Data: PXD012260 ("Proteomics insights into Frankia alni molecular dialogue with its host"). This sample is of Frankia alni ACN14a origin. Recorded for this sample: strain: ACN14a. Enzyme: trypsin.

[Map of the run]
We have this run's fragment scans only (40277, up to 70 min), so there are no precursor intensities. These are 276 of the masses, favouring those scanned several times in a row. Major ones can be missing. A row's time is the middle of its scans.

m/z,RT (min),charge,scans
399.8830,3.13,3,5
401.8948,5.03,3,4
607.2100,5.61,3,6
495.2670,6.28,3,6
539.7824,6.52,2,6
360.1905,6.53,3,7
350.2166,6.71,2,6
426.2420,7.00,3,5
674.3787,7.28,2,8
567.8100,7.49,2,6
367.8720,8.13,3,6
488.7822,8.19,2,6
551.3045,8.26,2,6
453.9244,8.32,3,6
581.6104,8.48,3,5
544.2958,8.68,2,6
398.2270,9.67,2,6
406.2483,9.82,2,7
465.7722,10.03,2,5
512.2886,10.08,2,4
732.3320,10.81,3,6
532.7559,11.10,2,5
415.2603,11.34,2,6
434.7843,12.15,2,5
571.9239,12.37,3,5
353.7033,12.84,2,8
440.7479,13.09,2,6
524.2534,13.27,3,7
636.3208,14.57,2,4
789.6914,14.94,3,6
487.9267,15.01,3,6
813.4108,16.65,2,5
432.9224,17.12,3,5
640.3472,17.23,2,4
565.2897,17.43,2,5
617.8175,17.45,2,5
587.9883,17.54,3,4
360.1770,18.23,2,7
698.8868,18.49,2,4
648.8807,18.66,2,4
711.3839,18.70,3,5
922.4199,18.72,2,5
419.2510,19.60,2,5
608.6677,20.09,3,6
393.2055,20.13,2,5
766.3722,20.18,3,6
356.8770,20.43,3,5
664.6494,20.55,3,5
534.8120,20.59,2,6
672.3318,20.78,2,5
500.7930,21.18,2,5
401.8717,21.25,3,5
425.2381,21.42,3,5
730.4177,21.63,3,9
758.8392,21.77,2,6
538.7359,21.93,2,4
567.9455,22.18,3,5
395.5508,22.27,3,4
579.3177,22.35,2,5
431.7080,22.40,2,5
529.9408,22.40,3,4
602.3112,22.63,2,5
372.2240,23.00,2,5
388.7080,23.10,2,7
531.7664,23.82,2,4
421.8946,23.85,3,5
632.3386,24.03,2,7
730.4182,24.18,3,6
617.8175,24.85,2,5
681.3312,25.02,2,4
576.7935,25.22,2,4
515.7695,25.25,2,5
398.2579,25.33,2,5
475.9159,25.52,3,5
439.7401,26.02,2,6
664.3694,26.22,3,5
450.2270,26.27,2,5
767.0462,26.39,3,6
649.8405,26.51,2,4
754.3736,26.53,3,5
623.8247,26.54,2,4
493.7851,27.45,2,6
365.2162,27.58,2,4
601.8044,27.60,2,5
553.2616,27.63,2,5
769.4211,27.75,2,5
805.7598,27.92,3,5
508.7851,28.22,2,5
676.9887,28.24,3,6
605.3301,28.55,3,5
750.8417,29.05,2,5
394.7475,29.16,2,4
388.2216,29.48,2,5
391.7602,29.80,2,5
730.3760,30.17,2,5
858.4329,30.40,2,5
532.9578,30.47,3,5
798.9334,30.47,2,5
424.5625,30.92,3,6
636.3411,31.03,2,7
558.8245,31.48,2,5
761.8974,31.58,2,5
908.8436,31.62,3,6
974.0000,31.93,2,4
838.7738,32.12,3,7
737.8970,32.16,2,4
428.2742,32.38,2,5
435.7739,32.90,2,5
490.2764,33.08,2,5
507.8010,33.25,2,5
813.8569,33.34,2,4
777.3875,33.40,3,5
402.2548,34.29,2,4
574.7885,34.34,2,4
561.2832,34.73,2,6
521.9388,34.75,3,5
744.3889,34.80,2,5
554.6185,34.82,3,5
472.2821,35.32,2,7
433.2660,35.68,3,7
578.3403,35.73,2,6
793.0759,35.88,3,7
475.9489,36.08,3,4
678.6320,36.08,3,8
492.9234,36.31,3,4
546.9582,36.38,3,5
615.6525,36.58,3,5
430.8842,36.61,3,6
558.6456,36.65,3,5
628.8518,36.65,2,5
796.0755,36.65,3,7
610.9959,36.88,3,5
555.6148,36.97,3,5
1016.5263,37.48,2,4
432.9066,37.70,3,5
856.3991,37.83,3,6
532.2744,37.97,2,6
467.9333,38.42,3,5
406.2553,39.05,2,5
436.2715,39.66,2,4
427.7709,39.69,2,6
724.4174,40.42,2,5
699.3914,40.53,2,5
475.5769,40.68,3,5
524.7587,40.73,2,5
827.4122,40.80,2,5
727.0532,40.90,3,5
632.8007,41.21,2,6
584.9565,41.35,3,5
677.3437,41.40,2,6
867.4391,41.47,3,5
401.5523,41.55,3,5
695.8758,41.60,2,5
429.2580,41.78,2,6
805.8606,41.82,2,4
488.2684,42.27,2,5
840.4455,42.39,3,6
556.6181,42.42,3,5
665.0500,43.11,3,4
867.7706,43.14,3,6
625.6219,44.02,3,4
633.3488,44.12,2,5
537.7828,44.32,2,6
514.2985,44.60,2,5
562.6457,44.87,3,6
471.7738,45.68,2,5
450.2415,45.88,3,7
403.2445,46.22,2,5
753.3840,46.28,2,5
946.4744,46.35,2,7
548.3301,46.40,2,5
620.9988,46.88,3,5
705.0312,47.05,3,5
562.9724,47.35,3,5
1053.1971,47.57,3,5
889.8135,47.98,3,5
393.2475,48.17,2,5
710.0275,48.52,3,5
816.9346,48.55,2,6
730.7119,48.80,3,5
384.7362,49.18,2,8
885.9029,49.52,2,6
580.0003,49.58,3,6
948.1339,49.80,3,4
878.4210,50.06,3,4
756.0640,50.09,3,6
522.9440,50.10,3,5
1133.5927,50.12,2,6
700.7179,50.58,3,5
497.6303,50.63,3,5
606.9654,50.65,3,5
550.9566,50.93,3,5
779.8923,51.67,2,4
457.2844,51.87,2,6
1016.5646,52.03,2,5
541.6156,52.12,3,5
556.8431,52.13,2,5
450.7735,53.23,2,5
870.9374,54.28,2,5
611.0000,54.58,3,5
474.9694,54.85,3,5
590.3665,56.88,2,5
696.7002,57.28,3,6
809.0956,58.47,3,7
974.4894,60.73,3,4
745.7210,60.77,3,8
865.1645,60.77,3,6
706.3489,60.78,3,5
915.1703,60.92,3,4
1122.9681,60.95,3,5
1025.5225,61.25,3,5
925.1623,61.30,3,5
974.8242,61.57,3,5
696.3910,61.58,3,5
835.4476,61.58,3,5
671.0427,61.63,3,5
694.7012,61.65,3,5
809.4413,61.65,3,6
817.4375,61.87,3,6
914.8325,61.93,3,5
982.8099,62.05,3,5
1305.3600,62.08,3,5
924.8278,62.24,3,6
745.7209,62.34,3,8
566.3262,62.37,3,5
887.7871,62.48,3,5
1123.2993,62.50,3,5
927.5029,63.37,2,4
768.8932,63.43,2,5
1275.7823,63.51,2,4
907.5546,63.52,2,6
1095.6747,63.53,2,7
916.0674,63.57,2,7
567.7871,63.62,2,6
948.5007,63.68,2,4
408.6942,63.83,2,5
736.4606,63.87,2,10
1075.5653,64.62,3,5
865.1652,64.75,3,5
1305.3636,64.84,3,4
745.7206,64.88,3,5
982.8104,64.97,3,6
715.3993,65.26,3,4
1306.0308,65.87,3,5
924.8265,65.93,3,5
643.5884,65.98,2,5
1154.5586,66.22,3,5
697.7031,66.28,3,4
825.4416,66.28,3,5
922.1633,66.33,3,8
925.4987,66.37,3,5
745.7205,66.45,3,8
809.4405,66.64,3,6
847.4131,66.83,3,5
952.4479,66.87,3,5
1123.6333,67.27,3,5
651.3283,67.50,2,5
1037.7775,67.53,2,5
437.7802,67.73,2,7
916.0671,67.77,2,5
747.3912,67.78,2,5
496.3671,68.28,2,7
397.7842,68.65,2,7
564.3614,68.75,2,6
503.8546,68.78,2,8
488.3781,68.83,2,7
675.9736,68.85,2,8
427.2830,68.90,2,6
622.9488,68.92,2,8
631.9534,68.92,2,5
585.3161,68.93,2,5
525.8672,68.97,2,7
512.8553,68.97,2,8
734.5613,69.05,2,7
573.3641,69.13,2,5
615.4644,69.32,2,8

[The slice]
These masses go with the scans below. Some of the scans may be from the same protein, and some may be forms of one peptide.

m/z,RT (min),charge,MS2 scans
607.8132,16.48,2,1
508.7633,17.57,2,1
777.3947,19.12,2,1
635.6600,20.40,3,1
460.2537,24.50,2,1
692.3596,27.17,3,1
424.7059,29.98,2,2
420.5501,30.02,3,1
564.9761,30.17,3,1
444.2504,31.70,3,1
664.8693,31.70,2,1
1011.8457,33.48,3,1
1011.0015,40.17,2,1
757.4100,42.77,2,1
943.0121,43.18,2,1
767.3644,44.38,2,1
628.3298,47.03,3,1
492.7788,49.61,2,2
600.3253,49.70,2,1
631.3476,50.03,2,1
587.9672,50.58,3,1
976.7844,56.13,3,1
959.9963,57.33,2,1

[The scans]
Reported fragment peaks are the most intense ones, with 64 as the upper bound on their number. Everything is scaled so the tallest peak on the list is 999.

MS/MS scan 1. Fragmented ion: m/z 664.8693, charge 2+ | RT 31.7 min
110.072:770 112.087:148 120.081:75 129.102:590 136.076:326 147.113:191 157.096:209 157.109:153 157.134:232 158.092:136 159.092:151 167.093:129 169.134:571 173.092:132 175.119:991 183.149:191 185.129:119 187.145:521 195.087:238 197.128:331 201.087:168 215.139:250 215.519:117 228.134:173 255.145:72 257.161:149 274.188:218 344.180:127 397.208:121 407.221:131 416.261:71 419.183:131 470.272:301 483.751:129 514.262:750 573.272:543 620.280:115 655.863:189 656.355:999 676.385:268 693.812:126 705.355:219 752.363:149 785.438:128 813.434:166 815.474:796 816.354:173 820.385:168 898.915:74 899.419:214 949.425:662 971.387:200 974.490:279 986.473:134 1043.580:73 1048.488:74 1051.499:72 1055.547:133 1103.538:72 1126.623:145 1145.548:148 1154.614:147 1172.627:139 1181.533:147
Fragment annotation:
mz,ion
175.119,y1+
274.188,y2+
416.261,y4+
815.474,y9+
1043.580,y11+
1172.627,y12+
514.262,b4+
1055.547,b11+
1154.614,b12+
157.109,y1-H2O+
158.092,y1-NH3+
257.161,y2-NH3+
483.751,b10-H2O++
1126.623,a12+
655.863,precursor-H2O++
656.355,precursor-NH3++
112.087,imm. R-NH3
Assignment: RELDGAALSAAVR (confident)
Probable second peptide in the scan: ALPVEDGESAVSR, 2+, precursor 665.34. Ions: b2+ 185.129, y7+ 705.355, y8+ 820.385, y9+ 949.425, y10+ 1048.488, y11+ 1145.548

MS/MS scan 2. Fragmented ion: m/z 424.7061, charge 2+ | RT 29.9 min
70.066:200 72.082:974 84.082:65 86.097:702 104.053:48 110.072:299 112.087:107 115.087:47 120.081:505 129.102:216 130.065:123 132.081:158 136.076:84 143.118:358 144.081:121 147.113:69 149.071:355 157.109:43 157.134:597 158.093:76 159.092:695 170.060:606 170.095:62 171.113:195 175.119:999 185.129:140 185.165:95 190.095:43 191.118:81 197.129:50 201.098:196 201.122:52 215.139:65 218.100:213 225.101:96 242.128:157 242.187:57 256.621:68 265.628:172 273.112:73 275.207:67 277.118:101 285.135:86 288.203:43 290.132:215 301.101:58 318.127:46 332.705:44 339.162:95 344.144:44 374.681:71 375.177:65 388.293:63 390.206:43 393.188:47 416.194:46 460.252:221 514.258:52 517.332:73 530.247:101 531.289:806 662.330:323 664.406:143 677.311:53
Fragment annotation:
mz,ion
175.119,y1+
460.252,y4+
531.289,y5+
662.330,y6+
318.127,b2+
157.109,y1-H2O+
158.093,y1-NH3+
514.258,y5-NH3+
290.132,a2+
416.194,precursor-NH3++
72.082,imm. V
104.053,imm. M
112.087,imm. R-NH3
159.092,imm. W
Assignment: WMAAVDR (confident)

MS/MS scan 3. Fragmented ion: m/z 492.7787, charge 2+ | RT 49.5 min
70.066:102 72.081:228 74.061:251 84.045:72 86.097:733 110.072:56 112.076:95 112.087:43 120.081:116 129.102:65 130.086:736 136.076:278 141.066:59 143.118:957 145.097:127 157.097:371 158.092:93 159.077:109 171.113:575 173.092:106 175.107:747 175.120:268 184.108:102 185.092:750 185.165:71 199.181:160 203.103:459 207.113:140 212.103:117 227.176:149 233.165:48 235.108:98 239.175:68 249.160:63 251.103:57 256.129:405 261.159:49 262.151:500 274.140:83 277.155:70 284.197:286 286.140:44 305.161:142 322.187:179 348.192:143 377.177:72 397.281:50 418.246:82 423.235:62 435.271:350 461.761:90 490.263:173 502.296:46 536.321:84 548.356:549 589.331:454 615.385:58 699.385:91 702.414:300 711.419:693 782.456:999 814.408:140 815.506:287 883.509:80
Fragment annotation:
mz,ion
175.120,y1+
322.187,y2+
435.271,y3+
548.356,y4+
711.419,y5+
782.456,y6+
883.509,y7+
203.103,b2+
274.140,b3+
158.092,y1-NH3+
305.161,y2-NH3+
418.246,y3-NH3+
185.092,b2-H2O+
256.129,b3-H2O+
74.061,a1+
175.107,a2+
145.097,internal TA-CO
173.092,internal TA
199.181,internal LL-CO
207.113,internal AY-CO
227.176,internal LL
233.165,internal LF-CO
235.108,internal AY
249.160,internal YL-CO
261.159,internal LF
277.155,internal YL
348.192,internal AYL
86.097,imm. L/I
112.087,imm. R-NH3
120.081,imm. F
136.076,imm. Y
Assignment: TTAYLLFR (confident)
Probable second peptide in the scan: AVLLVLDSR, 2+, precursor 493.31. Ions: b2+ 171.113, y2+ 262.151, b3+ 284.197, y3+ 377.177, b4+ 397.281, y4+ 490.263, y5+ 589.331, y6+ 702.414

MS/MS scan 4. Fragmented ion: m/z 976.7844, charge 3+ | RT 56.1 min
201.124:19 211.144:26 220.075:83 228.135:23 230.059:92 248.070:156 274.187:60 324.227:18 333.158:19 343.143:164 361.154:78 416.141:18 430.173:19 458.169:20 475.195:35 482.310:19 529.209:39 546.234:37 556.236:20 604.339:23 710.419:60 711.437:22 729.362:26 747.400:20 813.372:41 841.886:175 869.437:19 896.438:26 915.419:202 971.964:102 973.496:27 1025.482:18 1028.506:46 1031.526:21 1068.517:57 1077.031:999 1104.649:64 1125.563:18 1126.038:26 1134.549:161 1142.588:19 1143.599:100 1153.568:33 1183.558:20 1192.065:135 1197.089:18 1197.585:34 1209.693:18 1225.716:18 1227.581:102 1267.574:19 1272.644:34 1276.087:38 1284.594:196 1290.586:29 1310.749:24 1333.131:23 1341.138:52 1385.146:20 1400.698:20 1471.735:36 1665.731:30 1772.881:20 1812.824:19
Fragment annotation:
mz,ion
604.339,y4+
896.438,y6+
1025.482,y7+
813.372,y12++
841.886,y13++
915.419,y14++
971.964,y15++
1028.506,y16++
1077.031,y17++
1134.549,y18++
1192.065,y19++
1227.581,y20++
1284.594,y21++
1341.138,y22++
248.070,b2+
361.154,b3+
475.195,b4+
546.234,b5+
1665.731,y13-NH3+
1812.824,y14-NH3+
1068.517,y17-NH3++
1126.038,y18-NH3++
1183.558,y19-NH3++
1276.087,y21-NH3++
230.059,b2-H2O+
343.143,b3-H2O+
458.169,b4-NH3+
529.209,b5-NH3+
220.075,a2+
333.158,a3+
201.124,internal SI
211.144,internal PL
228.135,internal IN
324.227,internal PLL
416.141,internal NADD
Assignment: C[+57.0215]SINADDPLLFGPTC[+57.0215]LEEYELC[+57.0215]RR (confident)

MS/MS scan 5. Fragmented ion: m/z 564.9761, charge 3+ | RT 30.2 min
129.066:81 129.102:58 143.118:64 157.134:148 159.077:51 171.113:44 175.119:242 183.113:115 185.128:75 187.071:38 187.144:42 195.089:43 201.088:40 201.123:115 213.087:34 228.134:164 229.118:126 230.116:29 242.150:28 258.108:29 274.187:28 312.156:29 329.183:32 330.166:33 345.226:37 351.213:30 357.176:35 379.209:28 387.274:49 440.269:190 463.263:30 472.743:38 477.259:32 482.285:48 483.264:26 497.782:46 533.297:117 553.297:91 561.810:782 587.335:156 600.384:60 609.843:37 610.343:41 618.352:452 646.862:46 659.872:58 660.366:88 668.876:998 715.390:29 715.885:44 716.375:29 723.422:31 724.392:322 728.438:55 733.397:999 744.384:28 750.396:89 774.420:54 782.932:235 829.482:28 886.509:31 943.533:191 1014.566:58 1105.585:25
Fragment annotation:
mz,ion
175.119,y1+
345.226,y3+
482.285,y4+
610.343,y5+
723.422,y6+
440.269,y7++
497.782,y8++
533.297,y9++
561.810,y10++
618.352,y11++
668.876,y12++
733.397,y13++
782.932,y14++
129.066,b2+
228.134,b3+
357.176,b4+
1105.585,y10-NH3+
609.843,y11-NH3++
659.872,y12-H2O++
660.366,y12-NH3++
724.392,y13-H2O++
774.420,y14-NH3++
553.297,b6-H2O+
329.183,a4+
143.118,internal AV-CO
159.077,internal AD-CO
171.113,internal AV
187.071,internal AD
195.089,internal HG
201.123,internal VE-CO
229.118,internal VE
242.150,internal LQ
312.156,internal VET-H2O
330.166,internal VET
379.209,internal LQH
Assignment: GAVETLGADRLQHGIR (confident)

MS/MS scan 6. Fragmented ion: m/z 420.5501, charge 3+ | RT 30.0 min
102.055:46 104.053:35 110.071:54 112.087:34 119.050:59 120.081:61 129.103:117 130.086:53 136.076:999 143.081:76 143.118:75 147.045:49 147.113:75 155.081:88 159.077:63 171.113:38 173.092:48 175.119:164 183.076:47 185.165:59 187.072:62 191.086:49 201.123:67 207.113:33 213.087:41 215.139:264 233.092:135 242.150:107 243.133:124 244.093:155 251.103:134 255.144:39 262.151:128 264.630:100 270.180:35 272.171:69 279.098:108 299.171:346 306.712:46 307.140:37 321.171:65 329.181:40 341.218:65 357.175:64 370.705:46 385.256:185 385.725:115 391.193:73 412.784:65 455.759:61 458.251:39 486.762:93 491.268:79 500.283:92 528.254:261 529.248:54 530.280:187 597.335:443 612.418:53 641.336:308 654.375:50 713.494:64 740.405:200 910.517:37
Fragment annotation:
mz,ion
175.119,y1+
262.151,y2+
391.193,y3+
528.254,y4+
264.630,y4++
641.336,y5+
321.171,y5++
740.405,y6+
370.705,y6++
910.517,y8+
455.759,y8++
279.098,b2+
251.103,a2+
242.150,internal AGL
244.093,internal DAG
270.180,internal GLV
341.218,internal AGLV
357.175,internal DAGL
102.055,imm. E
110.071,imm. H
112.087,imm. R-NH3
136.076,imm. Y
Assignment: YDAGLVIHESR (confident)

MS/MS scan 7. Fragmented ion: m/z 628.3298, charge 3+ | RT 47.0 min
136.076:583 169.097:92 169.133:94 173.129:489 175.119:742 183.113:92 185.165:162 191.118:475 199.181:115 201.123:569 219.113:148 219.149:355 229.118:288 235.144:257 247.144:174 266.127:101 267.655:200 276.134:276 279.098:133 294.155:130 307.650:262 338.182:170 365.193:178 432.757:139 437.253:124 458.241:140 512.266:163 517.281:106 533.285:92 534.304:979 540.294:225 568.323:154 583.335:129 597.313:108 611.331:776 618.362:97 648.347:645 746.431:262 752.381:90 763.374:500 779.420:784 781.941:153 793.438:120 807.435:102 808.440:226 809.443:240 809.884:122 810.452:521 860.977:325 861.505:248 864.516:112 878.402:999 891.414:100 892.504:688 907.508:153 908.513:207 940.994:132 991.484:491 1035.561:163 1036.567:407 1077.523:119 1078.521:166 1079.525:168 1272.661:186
Fragment annotation:
mz,ion
175.119,y1+
338.182,y2+
437.253,y3+
534.304,y4+
267.655,y4++
648.347,y5+
763.374,y6+
878.402,y7+
991.484,y8+
1272.661,y11+
247.144,b2+
540.294,b5+
611.331,b6+
779.420,b8+
892.504,b9+
517.281,y4-NH3+
219.149,a2+
583.335,a6+
169.097,internal AP
201.123,internal LD-CO
229.118,internal LD
266.127,internal GHA
294.155,internal VGH
365.193,internal VGHA
136.076,imm. Y
Assignment: VFVGHAPAILDDNPVYR (confident)

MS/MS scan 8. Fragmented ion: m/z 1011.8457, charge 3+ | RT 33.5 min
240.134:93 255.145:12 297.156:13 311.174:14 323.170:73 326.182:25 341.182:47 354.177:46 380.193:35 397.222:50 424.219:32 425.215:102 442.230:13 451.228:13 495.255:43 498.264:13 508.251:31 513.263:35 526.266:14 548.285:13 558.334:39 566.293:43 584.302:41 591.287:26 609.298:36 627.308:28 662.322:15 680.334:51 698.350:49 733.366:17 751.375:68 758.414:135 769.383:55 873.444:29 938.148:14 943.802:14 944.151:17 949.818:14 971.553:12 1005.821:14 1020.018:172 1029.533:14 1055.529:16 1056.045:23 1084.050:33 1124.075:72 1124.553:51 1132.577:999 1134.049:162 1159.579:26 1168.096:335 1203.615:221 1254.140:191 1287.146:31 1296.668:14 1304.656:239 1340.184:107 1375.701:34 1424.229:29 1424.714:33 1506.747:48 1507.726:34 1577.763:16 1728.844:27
Fragment annotation:
mz,ion
558.334,y5+
758.414,y7+
873.444,y8+
1029.533,y10+
1728.844,y18+
1020.018,y21++
1055.529,y22++
1084.050,y23++
1132.577,y24++
1168.096,y25++
1203.615,y26++
1254.140,y27++
1340.184,y29++
1375.701,y30++
1424.229,y31++
949.818,y31+++
354.177,b5+
425.215,b6+
526.266,b7+
627.308,b8+
698.350,b9+
769.383,b10+
1304.656,b16+
1124.075,y24-NH3++
1159.579,y25-NH3++
508.251,b7-H2O+
609.298,b8-H2O+
680.334,b9-H2O+
751.375,b10-H2O+
326.182,a5+
397.222,a6+
498.264,a7+
1005.821,precursor-NH3+++
240.134,internal APA
297.156,internal GAPA
311.174,internal APAA
323.170,internal PGAP
341.182,internal PAAT
380.193,internal PGAPG
442.230,internal ELAQ
Assignment: GGAPAATTAAPGAPGRPGTATGSQGVDAELAQAR at M+1 (fairly confident)

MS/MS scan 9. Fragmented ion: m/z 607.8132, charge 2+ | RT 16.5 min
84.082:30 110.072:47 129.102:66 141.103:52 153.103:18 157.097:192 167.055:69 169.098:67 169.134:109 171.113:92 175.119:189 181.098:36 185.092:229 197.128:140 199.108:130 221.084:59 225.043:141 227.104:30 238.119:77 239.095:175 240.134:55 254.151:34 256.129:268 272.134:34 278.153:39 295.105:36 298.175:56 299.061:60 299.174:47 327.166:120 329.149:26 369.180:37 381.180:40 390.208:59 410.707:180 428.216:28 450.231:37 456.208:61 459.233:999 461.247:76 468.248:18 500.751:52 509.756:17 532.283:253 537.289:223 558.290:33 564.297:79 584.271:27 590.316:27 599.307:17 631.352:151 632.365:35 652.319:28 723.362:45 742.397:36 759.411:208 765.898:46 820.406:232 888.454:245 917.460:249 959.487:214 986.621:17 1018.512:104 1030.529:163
Fragment annotation:
mz,ion
175.119,y1+
390.208,y3+
461.247,y4+
532.283,y5+
631.352,y6+
759.411,y7+
888.454,y8+
959.487,y9+
1030.529,y10+
564.297,y11++
185.092,b2+
256.129,b3+
327.166,b4+
456.208,b5+
584.271,b6+
238.119,b3-H2O+
157.097,a2+
299.174,a4+
428.216,a5+
240.134,internal PAA
369.180,internal PAAE
Assignment: SPAAEQVAASQR (fairly confident)
Probable second peptide in the scan: VPTPPADGPHAR, 2+, precursor 607.82. Ions: b2+ 197.128, b3+ 298.175, y5+ 537.289, y6+ 652.319, y8+ 820.406, y9+ 917.460, y10+ 1018.512

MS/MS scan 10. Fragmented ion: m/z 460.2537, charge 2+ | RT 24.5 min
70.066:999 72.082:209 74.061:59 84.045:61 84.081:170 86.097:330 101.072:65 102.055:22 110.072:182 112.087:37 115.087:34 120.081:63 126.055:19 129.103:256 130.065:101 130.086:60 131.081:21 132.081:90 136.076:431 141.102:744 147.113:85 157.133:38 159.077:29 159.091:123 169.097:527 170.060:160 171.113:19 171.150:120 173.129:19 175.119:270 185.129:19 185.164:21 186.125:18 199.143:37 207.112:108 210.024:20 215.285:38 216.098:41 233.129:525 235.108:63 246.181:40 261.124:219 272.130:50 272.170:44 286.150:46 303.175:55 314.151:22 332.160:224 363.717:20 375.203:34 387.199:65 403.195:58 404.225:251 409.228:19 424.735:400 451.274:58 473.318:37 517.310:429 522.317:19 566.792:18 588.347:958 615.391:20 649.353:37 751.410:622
Fragment annotation:
mz,ion
175.119,y1+
303.175,y2+
404.225,y3+
517.310,y4+
588.347,y5+
751.410,y6+
424.735,y7++
169.097,b2+
332.160,b3+
403.195,b4+
286.150,y2-NH3+
387.199,y3-NH3+
314.151,b3-H2O+
141.102,a2+
375.203,a4+
157.133,internal AL-CO
185.129,internal AL
207.112,internal YA-CO
233.129,internal PY-CO
235.108,internal YA
261.124,internal PY
70.066,imm. P
74.061,imm. T
84.045,imm. Q-NH3
86.097,imm. L/I
101.072,imm. Q
112.087,imm. R-NH3
136.076,imm. Y
Assignment: APYALTQR (confident)

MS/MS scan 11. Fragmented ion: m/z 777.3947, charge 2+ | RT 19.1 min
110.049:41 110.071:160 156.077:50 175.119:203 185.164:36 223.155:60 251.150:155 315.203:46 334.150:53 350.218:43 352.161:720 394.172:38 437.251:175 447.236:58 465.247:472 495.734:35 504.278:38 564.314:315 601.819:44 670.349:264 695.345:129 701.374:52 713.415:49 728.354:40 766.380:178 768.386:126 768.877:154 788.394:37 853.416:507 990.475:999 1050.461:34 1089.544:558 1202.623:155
Fragment annotation:
mz,ion
175.119,y1+
695.345,y7+
766.380,y8+
853.416,y9+
990.475,y10+
495.734,y10++
1089.544,y11+
1202.623,y12+
601.819,y12++
670.349,y13++
352.161,b3+
465.247,b4+
564.314,b5+
701.374,b6+
788.394,b7+
334.150,b3-H2O+
447.236,b4-H2O+
437.251,a4+
768.386,precursor-H2O++
768.877,precursor-NH3++
223.155,internal HL-CO
251.150,internal HL
350.218,internal HLV
110.071,imm. H
Assignment: VDHLVHSAGAYASAR (confident)

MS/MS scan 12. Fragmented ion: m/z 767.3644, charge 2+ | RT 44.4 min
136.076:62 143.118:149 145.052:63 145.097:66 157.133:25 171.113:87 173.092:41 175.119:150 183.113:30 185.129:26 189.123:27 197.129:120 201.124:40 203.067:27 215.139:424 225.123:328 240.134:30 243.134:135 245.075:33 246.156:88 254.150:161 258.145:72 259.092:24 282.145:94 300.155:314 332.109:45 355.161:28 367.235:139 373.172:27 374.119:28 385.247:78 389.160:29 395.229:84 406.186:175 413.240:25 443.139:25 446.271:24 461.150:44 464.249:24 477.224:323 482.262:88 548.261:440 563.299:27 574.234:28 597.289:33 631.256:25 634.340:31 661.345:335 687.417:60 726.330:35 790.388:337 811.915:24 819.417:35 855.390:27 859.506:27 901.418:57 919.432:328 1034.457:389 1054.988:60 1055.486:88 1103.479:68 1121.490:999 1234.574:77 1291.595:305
Fragment annotation:
mz,ion
175.119,y1+
246.156,y2+
406.186,y3+
477.224,y4+
548.261,y5+
661.345,y6+
790.388,y7+
919.432,y8+
1034.457,y9+
1121.490,y10+
1234.574,y11+
1291.595,y12+
243.134,b2+
300.155,b3+
413.240,b4+
389.160,y3-NH3+
901.418,y8-H2O+
1103.479,y10-H2O+
225.123,b2-H2O+
282.145,b3-H2O+
395.229,b4-H2O+
482.262,b5-H2O+
597.289,b6-H2O+
726.330,b7-H2O+
215.139,a2+
385.247,a4+
143.118,internal LG-CO
157.133,internal LA-CO
171.113,internal LG
183.113,internal LS-H2O
185.129,internal LA
201.124,internal LS
203.067,internal SD
240.134,internal GLS-H2O
245.075,internal DE
258.145,internal GLS
259.092,internal EE
332.109,internal SDE
373.172,internal GLSD
374.119,internal DEE
461.150,internal SDEE
Assignment: ELGLSDEELAAC[+57.0215]AR (confident)

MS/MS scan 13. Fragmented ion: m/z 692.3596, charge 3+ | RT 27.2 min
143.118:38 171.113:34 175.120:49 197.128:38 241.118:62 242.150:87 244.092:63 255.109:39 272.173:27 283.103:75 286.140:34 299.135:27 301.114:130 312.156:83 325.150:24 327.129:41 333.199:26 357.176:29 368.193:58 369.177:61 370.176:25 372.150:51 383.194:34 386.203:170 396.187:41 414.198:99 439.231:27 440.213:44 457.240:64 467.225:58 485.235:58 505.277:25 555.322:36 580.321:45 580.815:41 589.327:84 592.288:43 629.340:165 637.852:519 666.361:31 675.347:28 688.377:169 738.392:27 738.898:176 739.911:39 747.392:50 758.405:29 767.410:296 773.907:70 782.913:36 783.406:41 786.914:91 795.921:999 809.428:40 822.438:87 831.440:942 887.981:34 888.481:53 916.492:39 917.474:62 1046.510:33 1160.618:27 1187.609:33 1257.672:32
Fragment annotation:
mz,ion
272.173,y2+
555.322,y5+
505.277,y10++
589.327,y12++
637.852,y13++
688.377,y14++
738.898,y15++
767.410,y16++
795.921,y17++
831.440,y18++
887.981,y19++
916.492,y20++
244.092,b3+
301.114,b4+
414.198,b5+
485.235,b6+
1160.618,y12-NH3+
580.321,y12-H2O++
580.815,y12-NH3++
1257.672,y13-NH3+
629.340,y13-NH3++
758.405,y16-H2O++
786.914,y17-H2O++
822.438,y18-H2O++
283.103,b4-H2O+
396.187,b5-H2O+
467.225,b6-H2O+
386.203,a5+
457.240,a6+
143.118,internal GL-CO
171.113,internal GL
197.128,internal PV
242.150,internal AGL
299.135,internal GPGS
357.176,internal DAGL
888.481,y19++ iso1
Assignment: GDAGLAGGTTPPAGPGSRPVSRP (confident)

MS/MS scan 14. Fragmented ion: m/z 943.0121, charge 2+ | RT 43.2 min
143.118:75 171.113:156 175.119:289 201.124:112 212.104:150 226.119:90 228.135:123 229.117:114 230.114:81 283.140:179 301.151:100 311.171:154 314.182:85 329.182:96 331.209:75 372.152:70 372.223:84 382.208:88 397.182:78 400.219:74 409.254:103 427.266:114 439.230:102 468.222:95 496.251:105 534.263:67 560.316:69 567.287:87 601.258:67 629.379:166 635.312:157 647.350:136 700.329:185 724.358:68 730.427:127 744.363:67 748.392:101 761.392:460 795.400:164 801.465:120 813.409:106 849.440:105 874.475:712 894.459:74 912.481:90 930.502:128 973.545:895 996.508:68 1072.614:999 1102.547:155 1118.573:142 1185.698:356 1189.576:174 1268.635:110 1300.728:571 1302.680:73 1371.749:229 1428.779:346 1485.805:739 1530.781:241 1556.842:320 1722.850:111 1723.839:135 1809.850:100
Fragment annotation:
mz,ion
175.119,y1+
331.209,y3+
560.316,y5+
647.350,y6+
761.392,y7+
874.475,y8+
973.545,y9+
1072.614,y10+
1185.698,y11+
1300.728,y12+
1428.779,y14+
1485.805,y15+
1556.842,y16+
171.113,b2+
228.135,b3+
329.182,b4+
400.219,b5+
700.329,b9+
813.409,b10+
912.481,b11+
314.182,y3-NH3+
744.363,y7-NH3+
849.440,y18-NH3++
311.171,b4-H2O+
382.208,b5-H2O+
439.230,b6-H2O+
496.251,b7-H2O+
567.287,b8-H2O+
795.400,b10-H2O+
143.118,a2+
372.223,a5+
201.124,internal DI-CO
212.104,internal TQ-H2O
229.117,internal DI
230.114,internal TQ
301.151,internal AGTA
Assignment: VAGTAGGADIVVINSTQGVR (confident)

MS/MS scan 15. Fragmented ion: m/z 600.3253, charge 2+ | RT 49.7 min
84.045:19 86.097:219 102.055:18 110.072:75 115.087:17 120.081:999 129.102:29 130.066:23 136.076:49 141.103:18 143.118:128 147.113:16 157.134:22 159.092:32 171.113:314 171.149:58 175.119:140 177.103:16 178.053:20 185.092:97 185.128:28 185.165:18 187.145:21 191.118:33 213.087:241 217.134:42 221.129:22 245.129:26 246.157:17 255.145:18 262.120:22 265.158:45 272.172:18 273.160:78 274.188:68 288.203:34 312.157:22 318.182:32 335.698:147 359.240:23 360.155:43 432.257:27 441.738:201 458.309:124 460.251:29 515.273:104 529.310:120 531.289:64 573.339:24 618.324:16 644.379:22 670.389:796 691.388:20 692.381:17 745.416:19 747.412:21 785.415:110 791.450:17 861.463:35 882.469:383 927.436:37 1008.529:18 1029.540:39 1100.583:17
Fragment annotation:
mz,ion
175.119,y1+
246.157,y2+
359.240,y3+
458.309,y4+
573.339,y5+
670.389,y6+
335.698,y6++
785.415,y7+
882.469,y8+
441.738,y8++
1029.540,y9+
515.273,y9++
1100.583,y10+
171.113,b2+
318.182,b3+
143.118,a2+
157.134,internal IA-CO
185.092,internal PD-CO
185.128,internal IA
213.087,internal PD
217.134,internal FP-CO
245.129,internal FP
312.157,internal PDV
360.155,internal FPD
86.097,imm. L/I
120.081,imm. F
Assignment: VAFPDPDVIAR (confident)

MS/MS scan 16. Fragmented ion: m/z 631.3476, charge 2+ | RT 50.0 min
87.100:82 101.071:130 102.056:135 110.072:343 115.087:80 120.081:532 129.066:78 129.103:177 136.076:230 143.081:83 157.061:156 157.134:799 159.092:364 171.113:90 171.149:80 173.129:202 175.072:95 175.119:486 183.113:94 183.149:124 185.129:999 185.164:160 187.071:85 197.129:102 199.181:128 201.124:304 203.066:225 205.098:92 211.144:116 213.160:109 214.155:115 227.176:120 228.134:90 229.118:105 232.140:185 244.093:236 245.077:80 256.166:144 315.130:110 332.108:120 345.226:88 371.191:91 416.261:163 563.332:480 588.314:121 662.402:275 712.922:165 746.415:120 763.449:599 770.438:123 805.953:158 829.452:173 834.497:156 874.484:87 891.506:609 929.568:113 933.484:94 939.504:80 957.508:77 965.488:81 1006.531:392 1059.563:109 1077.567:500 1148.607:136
Fragment annotation:
mz,ion
175.119,y1+
232.140,y2+
345.226,y3+
416.261,y4+
563.332,y5+
662.402,y6+
763.449,y7+
891.506,y9+
1006.531,y10+
1077.567,y11+
1148.607,y12+
185.129,b2+
256.166,b3+
371.191,b4+
746.415,y7-NH3+
874.484,y9-NH3+
1059.563,y11-H2O+
157.134,a2+
101.071,internal GA-CO
115.087,internal AA-CO
129.066,internal GA
143.081,internal AA
171.113,internal LG
173.129,internal TV-CO
183.113,internal TV-H2O
187.071,internal AD
201.124,internal TV
244.093,internal ADG
315.130,internal AADG
120.081,imm. F
Assignment: LAADGATVFALGR (confident)

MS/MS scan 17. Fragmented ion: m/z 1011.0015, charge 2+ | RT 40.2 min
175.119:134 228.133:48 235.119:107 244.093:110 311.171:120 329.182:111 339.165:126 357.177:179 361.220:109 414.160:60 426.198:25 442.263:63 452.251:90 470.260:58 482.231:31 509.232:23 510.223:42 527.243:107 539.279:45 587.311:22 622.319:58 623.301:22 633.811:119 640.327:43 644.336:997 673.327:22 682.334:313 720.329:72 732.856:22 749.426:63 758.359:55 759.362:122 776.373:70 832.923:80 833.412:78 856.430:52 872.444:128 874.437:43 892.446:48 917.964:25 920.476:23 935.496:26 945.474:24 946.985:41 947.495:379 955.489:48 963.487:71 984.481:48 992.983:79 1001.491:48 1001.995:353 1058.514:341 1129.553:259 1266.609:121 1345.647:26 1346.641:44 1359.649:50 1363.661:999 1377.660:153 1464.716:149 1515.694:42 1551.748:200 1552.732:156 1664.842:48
Fragment annotation:
mz,ion
175.119,y1+
361.220,y3+
587.311,y5+
644.336,y6+
759.362,y7+
872.444,y8+
1001.491,y9+
1058.514,y10+
1129.553,y11+
1266.609,y12+
633.811,y12++
1363.661,y13+
682.334,y13++
1464.716,y14+
732.856,y14++
1551.748,y15+
776.373,y15++
1664.842,y16+
832.923,y16++
917.964,y18++
244.093,b3+
357.177,b4+
470.260,b5+
892.446,b9+
963.487,b10+
1377.660,b14+
984.481,y9-NH3+
1345.647,y13-H2O+
1346.641,y13-NH3+
673.327,y13-H2O++
339.165,b4-H2O+
452.251,b5-H2O+
539.279,b6-H2O+
640.327,b7-H2O+
874.437,b9-H2O+
945.474,b10-H2O+
1359.649,b14-H2O+
329.182,a4+
442.263,a5+
935.496,a10+
1001.995,precursor-H2O++
228.133,internal GGL
235.119,internal PH
Assignment: EGGLLSTPHAGELDGPESVR (confident)

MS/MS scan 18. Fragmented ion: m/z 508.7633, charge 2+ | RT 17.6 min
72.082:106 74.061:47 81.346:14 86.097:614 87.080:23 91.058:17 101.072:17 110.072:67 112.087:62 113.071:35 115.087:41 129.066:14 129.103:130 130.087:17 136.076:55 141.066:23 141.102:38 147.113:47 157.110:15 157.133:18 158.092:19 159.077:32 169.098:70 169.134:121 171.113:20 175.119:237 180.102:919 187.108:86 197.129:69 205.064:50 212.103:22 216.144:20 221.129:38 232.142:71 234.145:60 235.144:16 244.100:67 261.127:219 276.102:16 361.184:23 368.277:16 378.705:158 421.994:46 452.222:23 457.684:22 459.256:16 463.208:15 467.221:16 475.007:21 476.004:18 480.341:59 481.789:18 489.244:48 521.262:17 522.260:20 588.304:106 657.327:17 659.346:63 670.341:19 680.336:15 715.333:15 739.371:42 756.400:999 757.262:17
Fragment annotation:
mz,ion
175.119,y1+
232.142,y2+
361.184,y3+
489.244,y4+
588.304,y5+
659.346,y6+
756.400,y7+
378.705,y7++
452.222,y8++
261.127,b2+
157.110,y1-H2O+
158.092,y1-NH3+
739.371,y7-NH3+
197.129,b2-CH4SO+
141.102,internal PA-CO
169.098,internal PA
171.113,internal AV
72.082,imm. V
86.097,imm. L/I
101.072,imm. Q
112.087,imm. R-NH3
Assignment: IM[+15.9949]PAVQEGR (confident)

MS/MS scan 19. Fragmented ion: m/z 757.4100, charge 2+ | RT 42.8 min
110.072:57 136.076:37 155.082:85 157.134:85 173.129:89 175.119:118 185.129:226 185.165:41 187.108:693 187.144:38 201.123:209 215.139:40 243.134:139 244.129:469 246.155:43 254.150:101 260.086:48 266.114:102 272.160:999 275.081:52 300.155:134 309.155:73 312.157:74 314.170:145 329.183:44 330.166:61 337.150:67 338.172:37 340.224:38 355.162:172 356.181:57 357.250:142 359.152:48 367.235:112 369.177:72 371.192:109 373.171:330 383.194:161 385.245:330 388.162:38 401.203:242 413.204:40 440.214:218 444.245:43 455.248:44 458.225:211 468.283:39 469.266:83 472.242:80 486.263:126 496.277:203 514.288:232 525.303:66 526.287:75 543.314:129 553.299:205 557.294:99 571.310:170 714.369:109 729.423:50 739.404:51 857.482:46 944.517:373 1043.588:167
Fragment annotation:
mz,ion
175.119,y1+
272.160,b3+
401.203,b4+
458.225,b5+
571.310,b6+
254.150,b3-H2O+
383.194,b4-H2O+
440.214,b5-H2O+
553.299,b6-H2O+
543.314,a6+
300.155,internal EGI
312.157,internal VTE-H2O
330.166,internal VTE
110.072,imm. H
Assignment: AVTEGIPFTHTALR at M+1 (doubtful)

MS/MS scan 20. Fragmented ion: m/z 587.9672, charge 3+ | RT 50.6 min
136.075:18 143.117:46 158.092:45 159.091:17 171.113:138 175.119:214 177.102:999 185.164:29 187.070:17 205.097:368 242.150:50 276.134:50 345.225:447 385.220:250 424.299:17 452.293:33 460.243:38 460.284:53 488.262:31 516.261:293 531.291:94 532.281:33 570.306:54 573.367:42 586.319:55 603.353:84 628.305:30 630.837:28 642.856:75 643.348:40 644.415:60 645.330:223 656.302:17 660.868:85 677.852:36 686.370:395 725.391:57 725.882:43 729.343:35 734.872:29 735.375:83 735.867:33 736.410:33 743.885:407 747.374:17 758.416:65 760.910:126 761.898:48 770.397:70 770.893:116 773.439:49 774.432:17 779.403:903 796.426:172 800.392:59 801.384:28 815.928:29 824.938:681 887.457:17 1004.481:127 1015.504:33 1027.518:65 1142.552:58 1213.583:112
Fragment annotation:
mz,ion
175.119,y1+
345.225,y3+
531.291,y5+
645.330,y6+
758.416,y7+
887.457,y8+
586.319,y10++
642.856,y11++
686.370,y12++
743.885,y13++
779.403,y14++
205.097,b2+
276.134,b3+
747.374,b7+
1004.481,b9+
158.092,y1-NH3+
628.305,y6-NH3+
677.852,y12-NH3++
734.872,y13-H2O++
735.375,y13-NH3++
770.397,y14-H2O++
770.893,y14-NH3++
729.343,b14-NH3++
177.102,a2+
143.117,internal GI-CO
171.113,internal GI
187.070,internal AD
Assignment: GFADSLRQEINADGIR (confident)

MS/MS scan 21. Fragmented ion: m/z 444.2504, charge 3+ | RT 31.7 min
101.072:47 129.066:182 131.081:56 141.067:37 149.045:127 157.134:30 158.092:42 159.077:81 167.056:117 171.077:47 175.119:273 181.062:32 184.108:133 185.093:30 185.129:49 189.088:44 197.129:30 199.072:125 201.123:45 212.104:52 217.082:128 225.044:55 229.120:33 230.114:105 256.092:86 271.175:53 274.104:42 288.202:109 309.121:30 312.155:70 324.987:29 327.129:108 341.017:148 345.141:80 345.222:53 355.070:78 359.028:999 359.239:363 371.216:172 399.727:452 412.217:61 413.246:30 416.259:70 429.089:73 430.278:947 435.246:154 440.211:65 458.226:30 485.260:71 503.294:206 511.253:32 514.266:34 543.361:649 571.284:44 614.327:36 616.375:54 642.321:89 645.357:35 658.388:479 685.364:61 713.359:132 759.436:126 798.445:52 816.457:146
Fragment annotation:
mz,ion
175.119,y1+
345.222,y3+
416.259,y4+
503.294,y5+
616.375,y6+
514.266,b4+
571.284,b5+
642.321,b6+
713.359,b7+
158.092,y1-NH3+
371.216,y8-NH3++
798.445,y9-NH3+
399.727,y9-NH3++
614.327,a6+
685.364,a7+
Assignment: RELDGAALSAAVR at M+2 (confident)

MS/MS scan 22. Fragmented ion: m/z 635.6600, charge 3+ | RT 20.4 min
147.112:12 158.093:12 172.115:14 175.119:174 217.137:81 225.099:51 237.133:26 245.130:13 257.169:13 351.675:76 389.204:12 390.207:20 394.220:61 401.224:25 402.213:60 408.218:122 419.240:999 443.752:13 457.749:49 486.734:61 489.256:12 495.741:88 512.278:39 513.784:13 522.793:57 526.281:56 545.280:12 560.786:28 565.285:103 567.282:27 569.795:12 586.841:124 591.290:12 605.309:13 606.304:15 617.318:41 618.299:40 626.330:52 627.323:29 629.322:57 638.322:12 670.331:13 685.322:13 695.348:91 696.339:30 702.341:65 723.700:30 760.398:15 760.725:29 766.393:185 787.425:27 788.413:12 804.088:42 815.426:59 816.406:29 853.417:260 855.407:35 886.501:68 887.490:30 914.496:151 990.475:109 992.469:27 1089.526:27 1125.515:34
Fragment annotation:
mz,ion
175.119,y1+
567.282,y5+
638.322,y6+
695.348,y7+
766.393,y8+
853.417,y9+
990.475,y10+
495.741,y10++
545.280,y11++
565.285,b5+
702.341,b6+
351.675,b6++
815.426,b7+
408.218,b7++
914.496,b8+
457.749,b8++
526.281,b9++
569.795,b10++
605.309,b11++
158.093,y1-NH3+
486.734,y10-H2O++
685.322,b6-NH3+
560.786,b10-H2O++
886.501,a8+
629.322,precursor-H2O+++
225.099,internal HS
237.133,internal VH
Assignment: HGRVDHLVHSAGAYASAR at M+1 (confident)

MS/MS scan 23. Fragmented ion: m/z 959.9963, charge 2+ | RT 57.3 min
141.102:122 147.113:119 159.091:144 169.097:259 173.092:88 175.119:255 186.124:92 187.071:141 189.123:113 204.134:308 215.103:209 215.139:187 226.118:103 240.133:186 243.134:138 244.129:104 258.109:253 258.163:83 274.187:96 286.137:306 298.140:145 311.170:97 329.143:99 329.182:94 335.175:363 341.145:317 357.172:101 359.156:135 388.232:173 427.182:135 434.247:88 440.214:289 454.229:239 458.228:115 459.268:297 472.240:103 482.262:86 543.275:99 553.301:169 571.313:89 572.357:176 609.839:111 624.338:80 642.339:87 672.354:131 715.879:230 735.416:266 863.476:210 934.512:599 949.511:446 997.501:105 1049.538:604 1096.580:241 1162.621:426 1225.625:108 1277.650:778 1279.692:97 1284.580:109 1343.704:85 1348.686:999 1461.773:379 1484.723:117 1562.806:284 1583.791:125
Fragment annotation:
mz,ion
175.119,y1+
274.187,y2+
388.232,y3+
459.268,y4+
572.357,y5+
735.416,y6+
863.476,y7+
934.512,y8+
1049.538,y9+
1162.621,y10+
1277.650,y11+
1348.686,y12+
1461.773,y13+
1562.806,y14+
215.103,b2+
286.137,b3+
458.228,b5+
571.313,b6+
440.214,b5-H2O+
553.301,b6-H2O+
624.338,b7-H2O+
173.092,internal AT
187.071,internal DA
215.139,internal TL
226.118,internal AAT-H2O
244.129,internal AAT
258.109,internal DAA
359.156,internal DAAT
Assignment: VDAATLADLDAQYLANVR (confident)

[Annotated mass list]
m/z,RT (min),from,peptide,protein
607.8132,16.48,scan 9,SPAAEQVAASQR,HTH-type transcriptional regulator (Q0RQM7)
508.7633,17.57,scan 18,IM[+15.9949]PAVQEGR,mqnD
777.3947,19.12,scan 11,VDHLVHSAGAYASAR,Short-chain type dehydrogenase/reductase (Q0RCF7)
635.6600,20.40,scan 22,HGRVDHLVHSAGAYASAR at M+1,Short-chain type dehydrogenase/reductase (Q0RCF7)
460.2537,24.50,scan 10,APYALTQR,Short-chain type dehydrogenase/reductase (Q0RCF7)
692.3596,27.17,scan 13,GDAGLAGGTTPPAGPGSRPVSRP,DUF3817 domain-containing protein (Q0RNY6)
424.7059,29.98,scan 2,WMAAVDR,Adenosine deaminase (Adenosine aminohydrolase) (Q0RAY1)
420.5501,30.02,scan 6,YDAGLVIHESR,mqnD
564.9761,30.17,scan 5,GAVETLGADRLQHGIR,Adenosine deaminase (Adenosine aminohydrolase) (Q0RAY1)
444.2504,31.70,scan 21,RELDGAALSAAVR at M+2,mqnD
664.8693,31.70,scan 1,RELDGAALSAAVR,mqnD
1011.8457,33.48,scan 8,GGAPAATTAAPGAPGRPGTATGSQGVDAELAQAR at M+1,FtsK domain-containing protein (Q0RNG0)
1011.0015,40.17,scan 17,EGGLLSTPHAGELDGPESVR,Adenosine deaminase (Adenosine aminohydrolase) (Q0RAY1)
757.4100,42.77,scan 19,AVTEGIPFTHTALR at M+1 (only a guess),"HTH-type transcriptional regulator (Q0RQM7), if the peptide is right"
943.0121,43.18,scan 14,VAGTAGGADIVVINSTQGVR,Short-chain type dehydrogenase/reductase (Q0RCF7)
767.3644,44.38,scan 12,ELGLSDEELAAC[+57.0215]AR,Adenosine deaminase (Adenosine aminohydrolase) (Q0RAY1)
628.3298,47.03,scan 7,VFVGHAPAILDDNPVYR,FtsK domain-containing protein (Q0RNG0)
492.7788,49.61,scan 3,TTAYLLFR,mqnD
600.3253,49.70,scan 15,VAFPDPDVIAR,FtsK domain-containing protein (Q0RNG0)
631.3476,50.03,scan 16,LAADGATVFALGR,Short-chain type dehydrogenase/reductase (Q0RCF7)
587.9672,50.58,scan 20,GFADSLRQEINADGIR,Short-chain type dehydrogenase/reductase (Q0RCF7)
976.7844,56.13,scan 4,C[+57.0215]SINADDPLLFGPTC[+57.0215]LEEYELC[+57.0215]RR,Adenosine deaminase (Adenosine aminohydrolase) (Q0RAY1)
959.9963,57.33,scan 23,VDAATLADLDAQYLANVR,Short-chain type dehydrogenase/reductase (Q0RCF7)

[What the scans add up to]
- Scans 1, 3, 6, 18 and 21: 4 peptides of 1,4-dihydroxy-6-naphtoate synthase (mqnD, Q0RB30). These scans cover residues 116-123, 142-161 and 196-208 of its 281 residues.
- Scans 2, 4, 5, 12 and 17: 5 peptides of Adenosine deaminase (Adenosine aminohydrolase) (FRAAL6786, Q0RAY1). These scans cover residues 105-111, 160-195 and 244-281 of its 317 residues.
- Scans 7, 8 and 15: 3 peptides of FtsK domain-containing protein (FRAAL2279, Q0RNG0). These scans cover residues 28-61, 660-670 and 691-707 of its 1051 residues.
- Scans 10, 11, 14, 16, 20, 22 and 23: 7 peptides of Short-chain type dehydrogenase/reductase (FRAAL6245, Q0RCF7). These scans cover residues 38-50, 92-135, 142-161 and 178-193 of its 257 residues.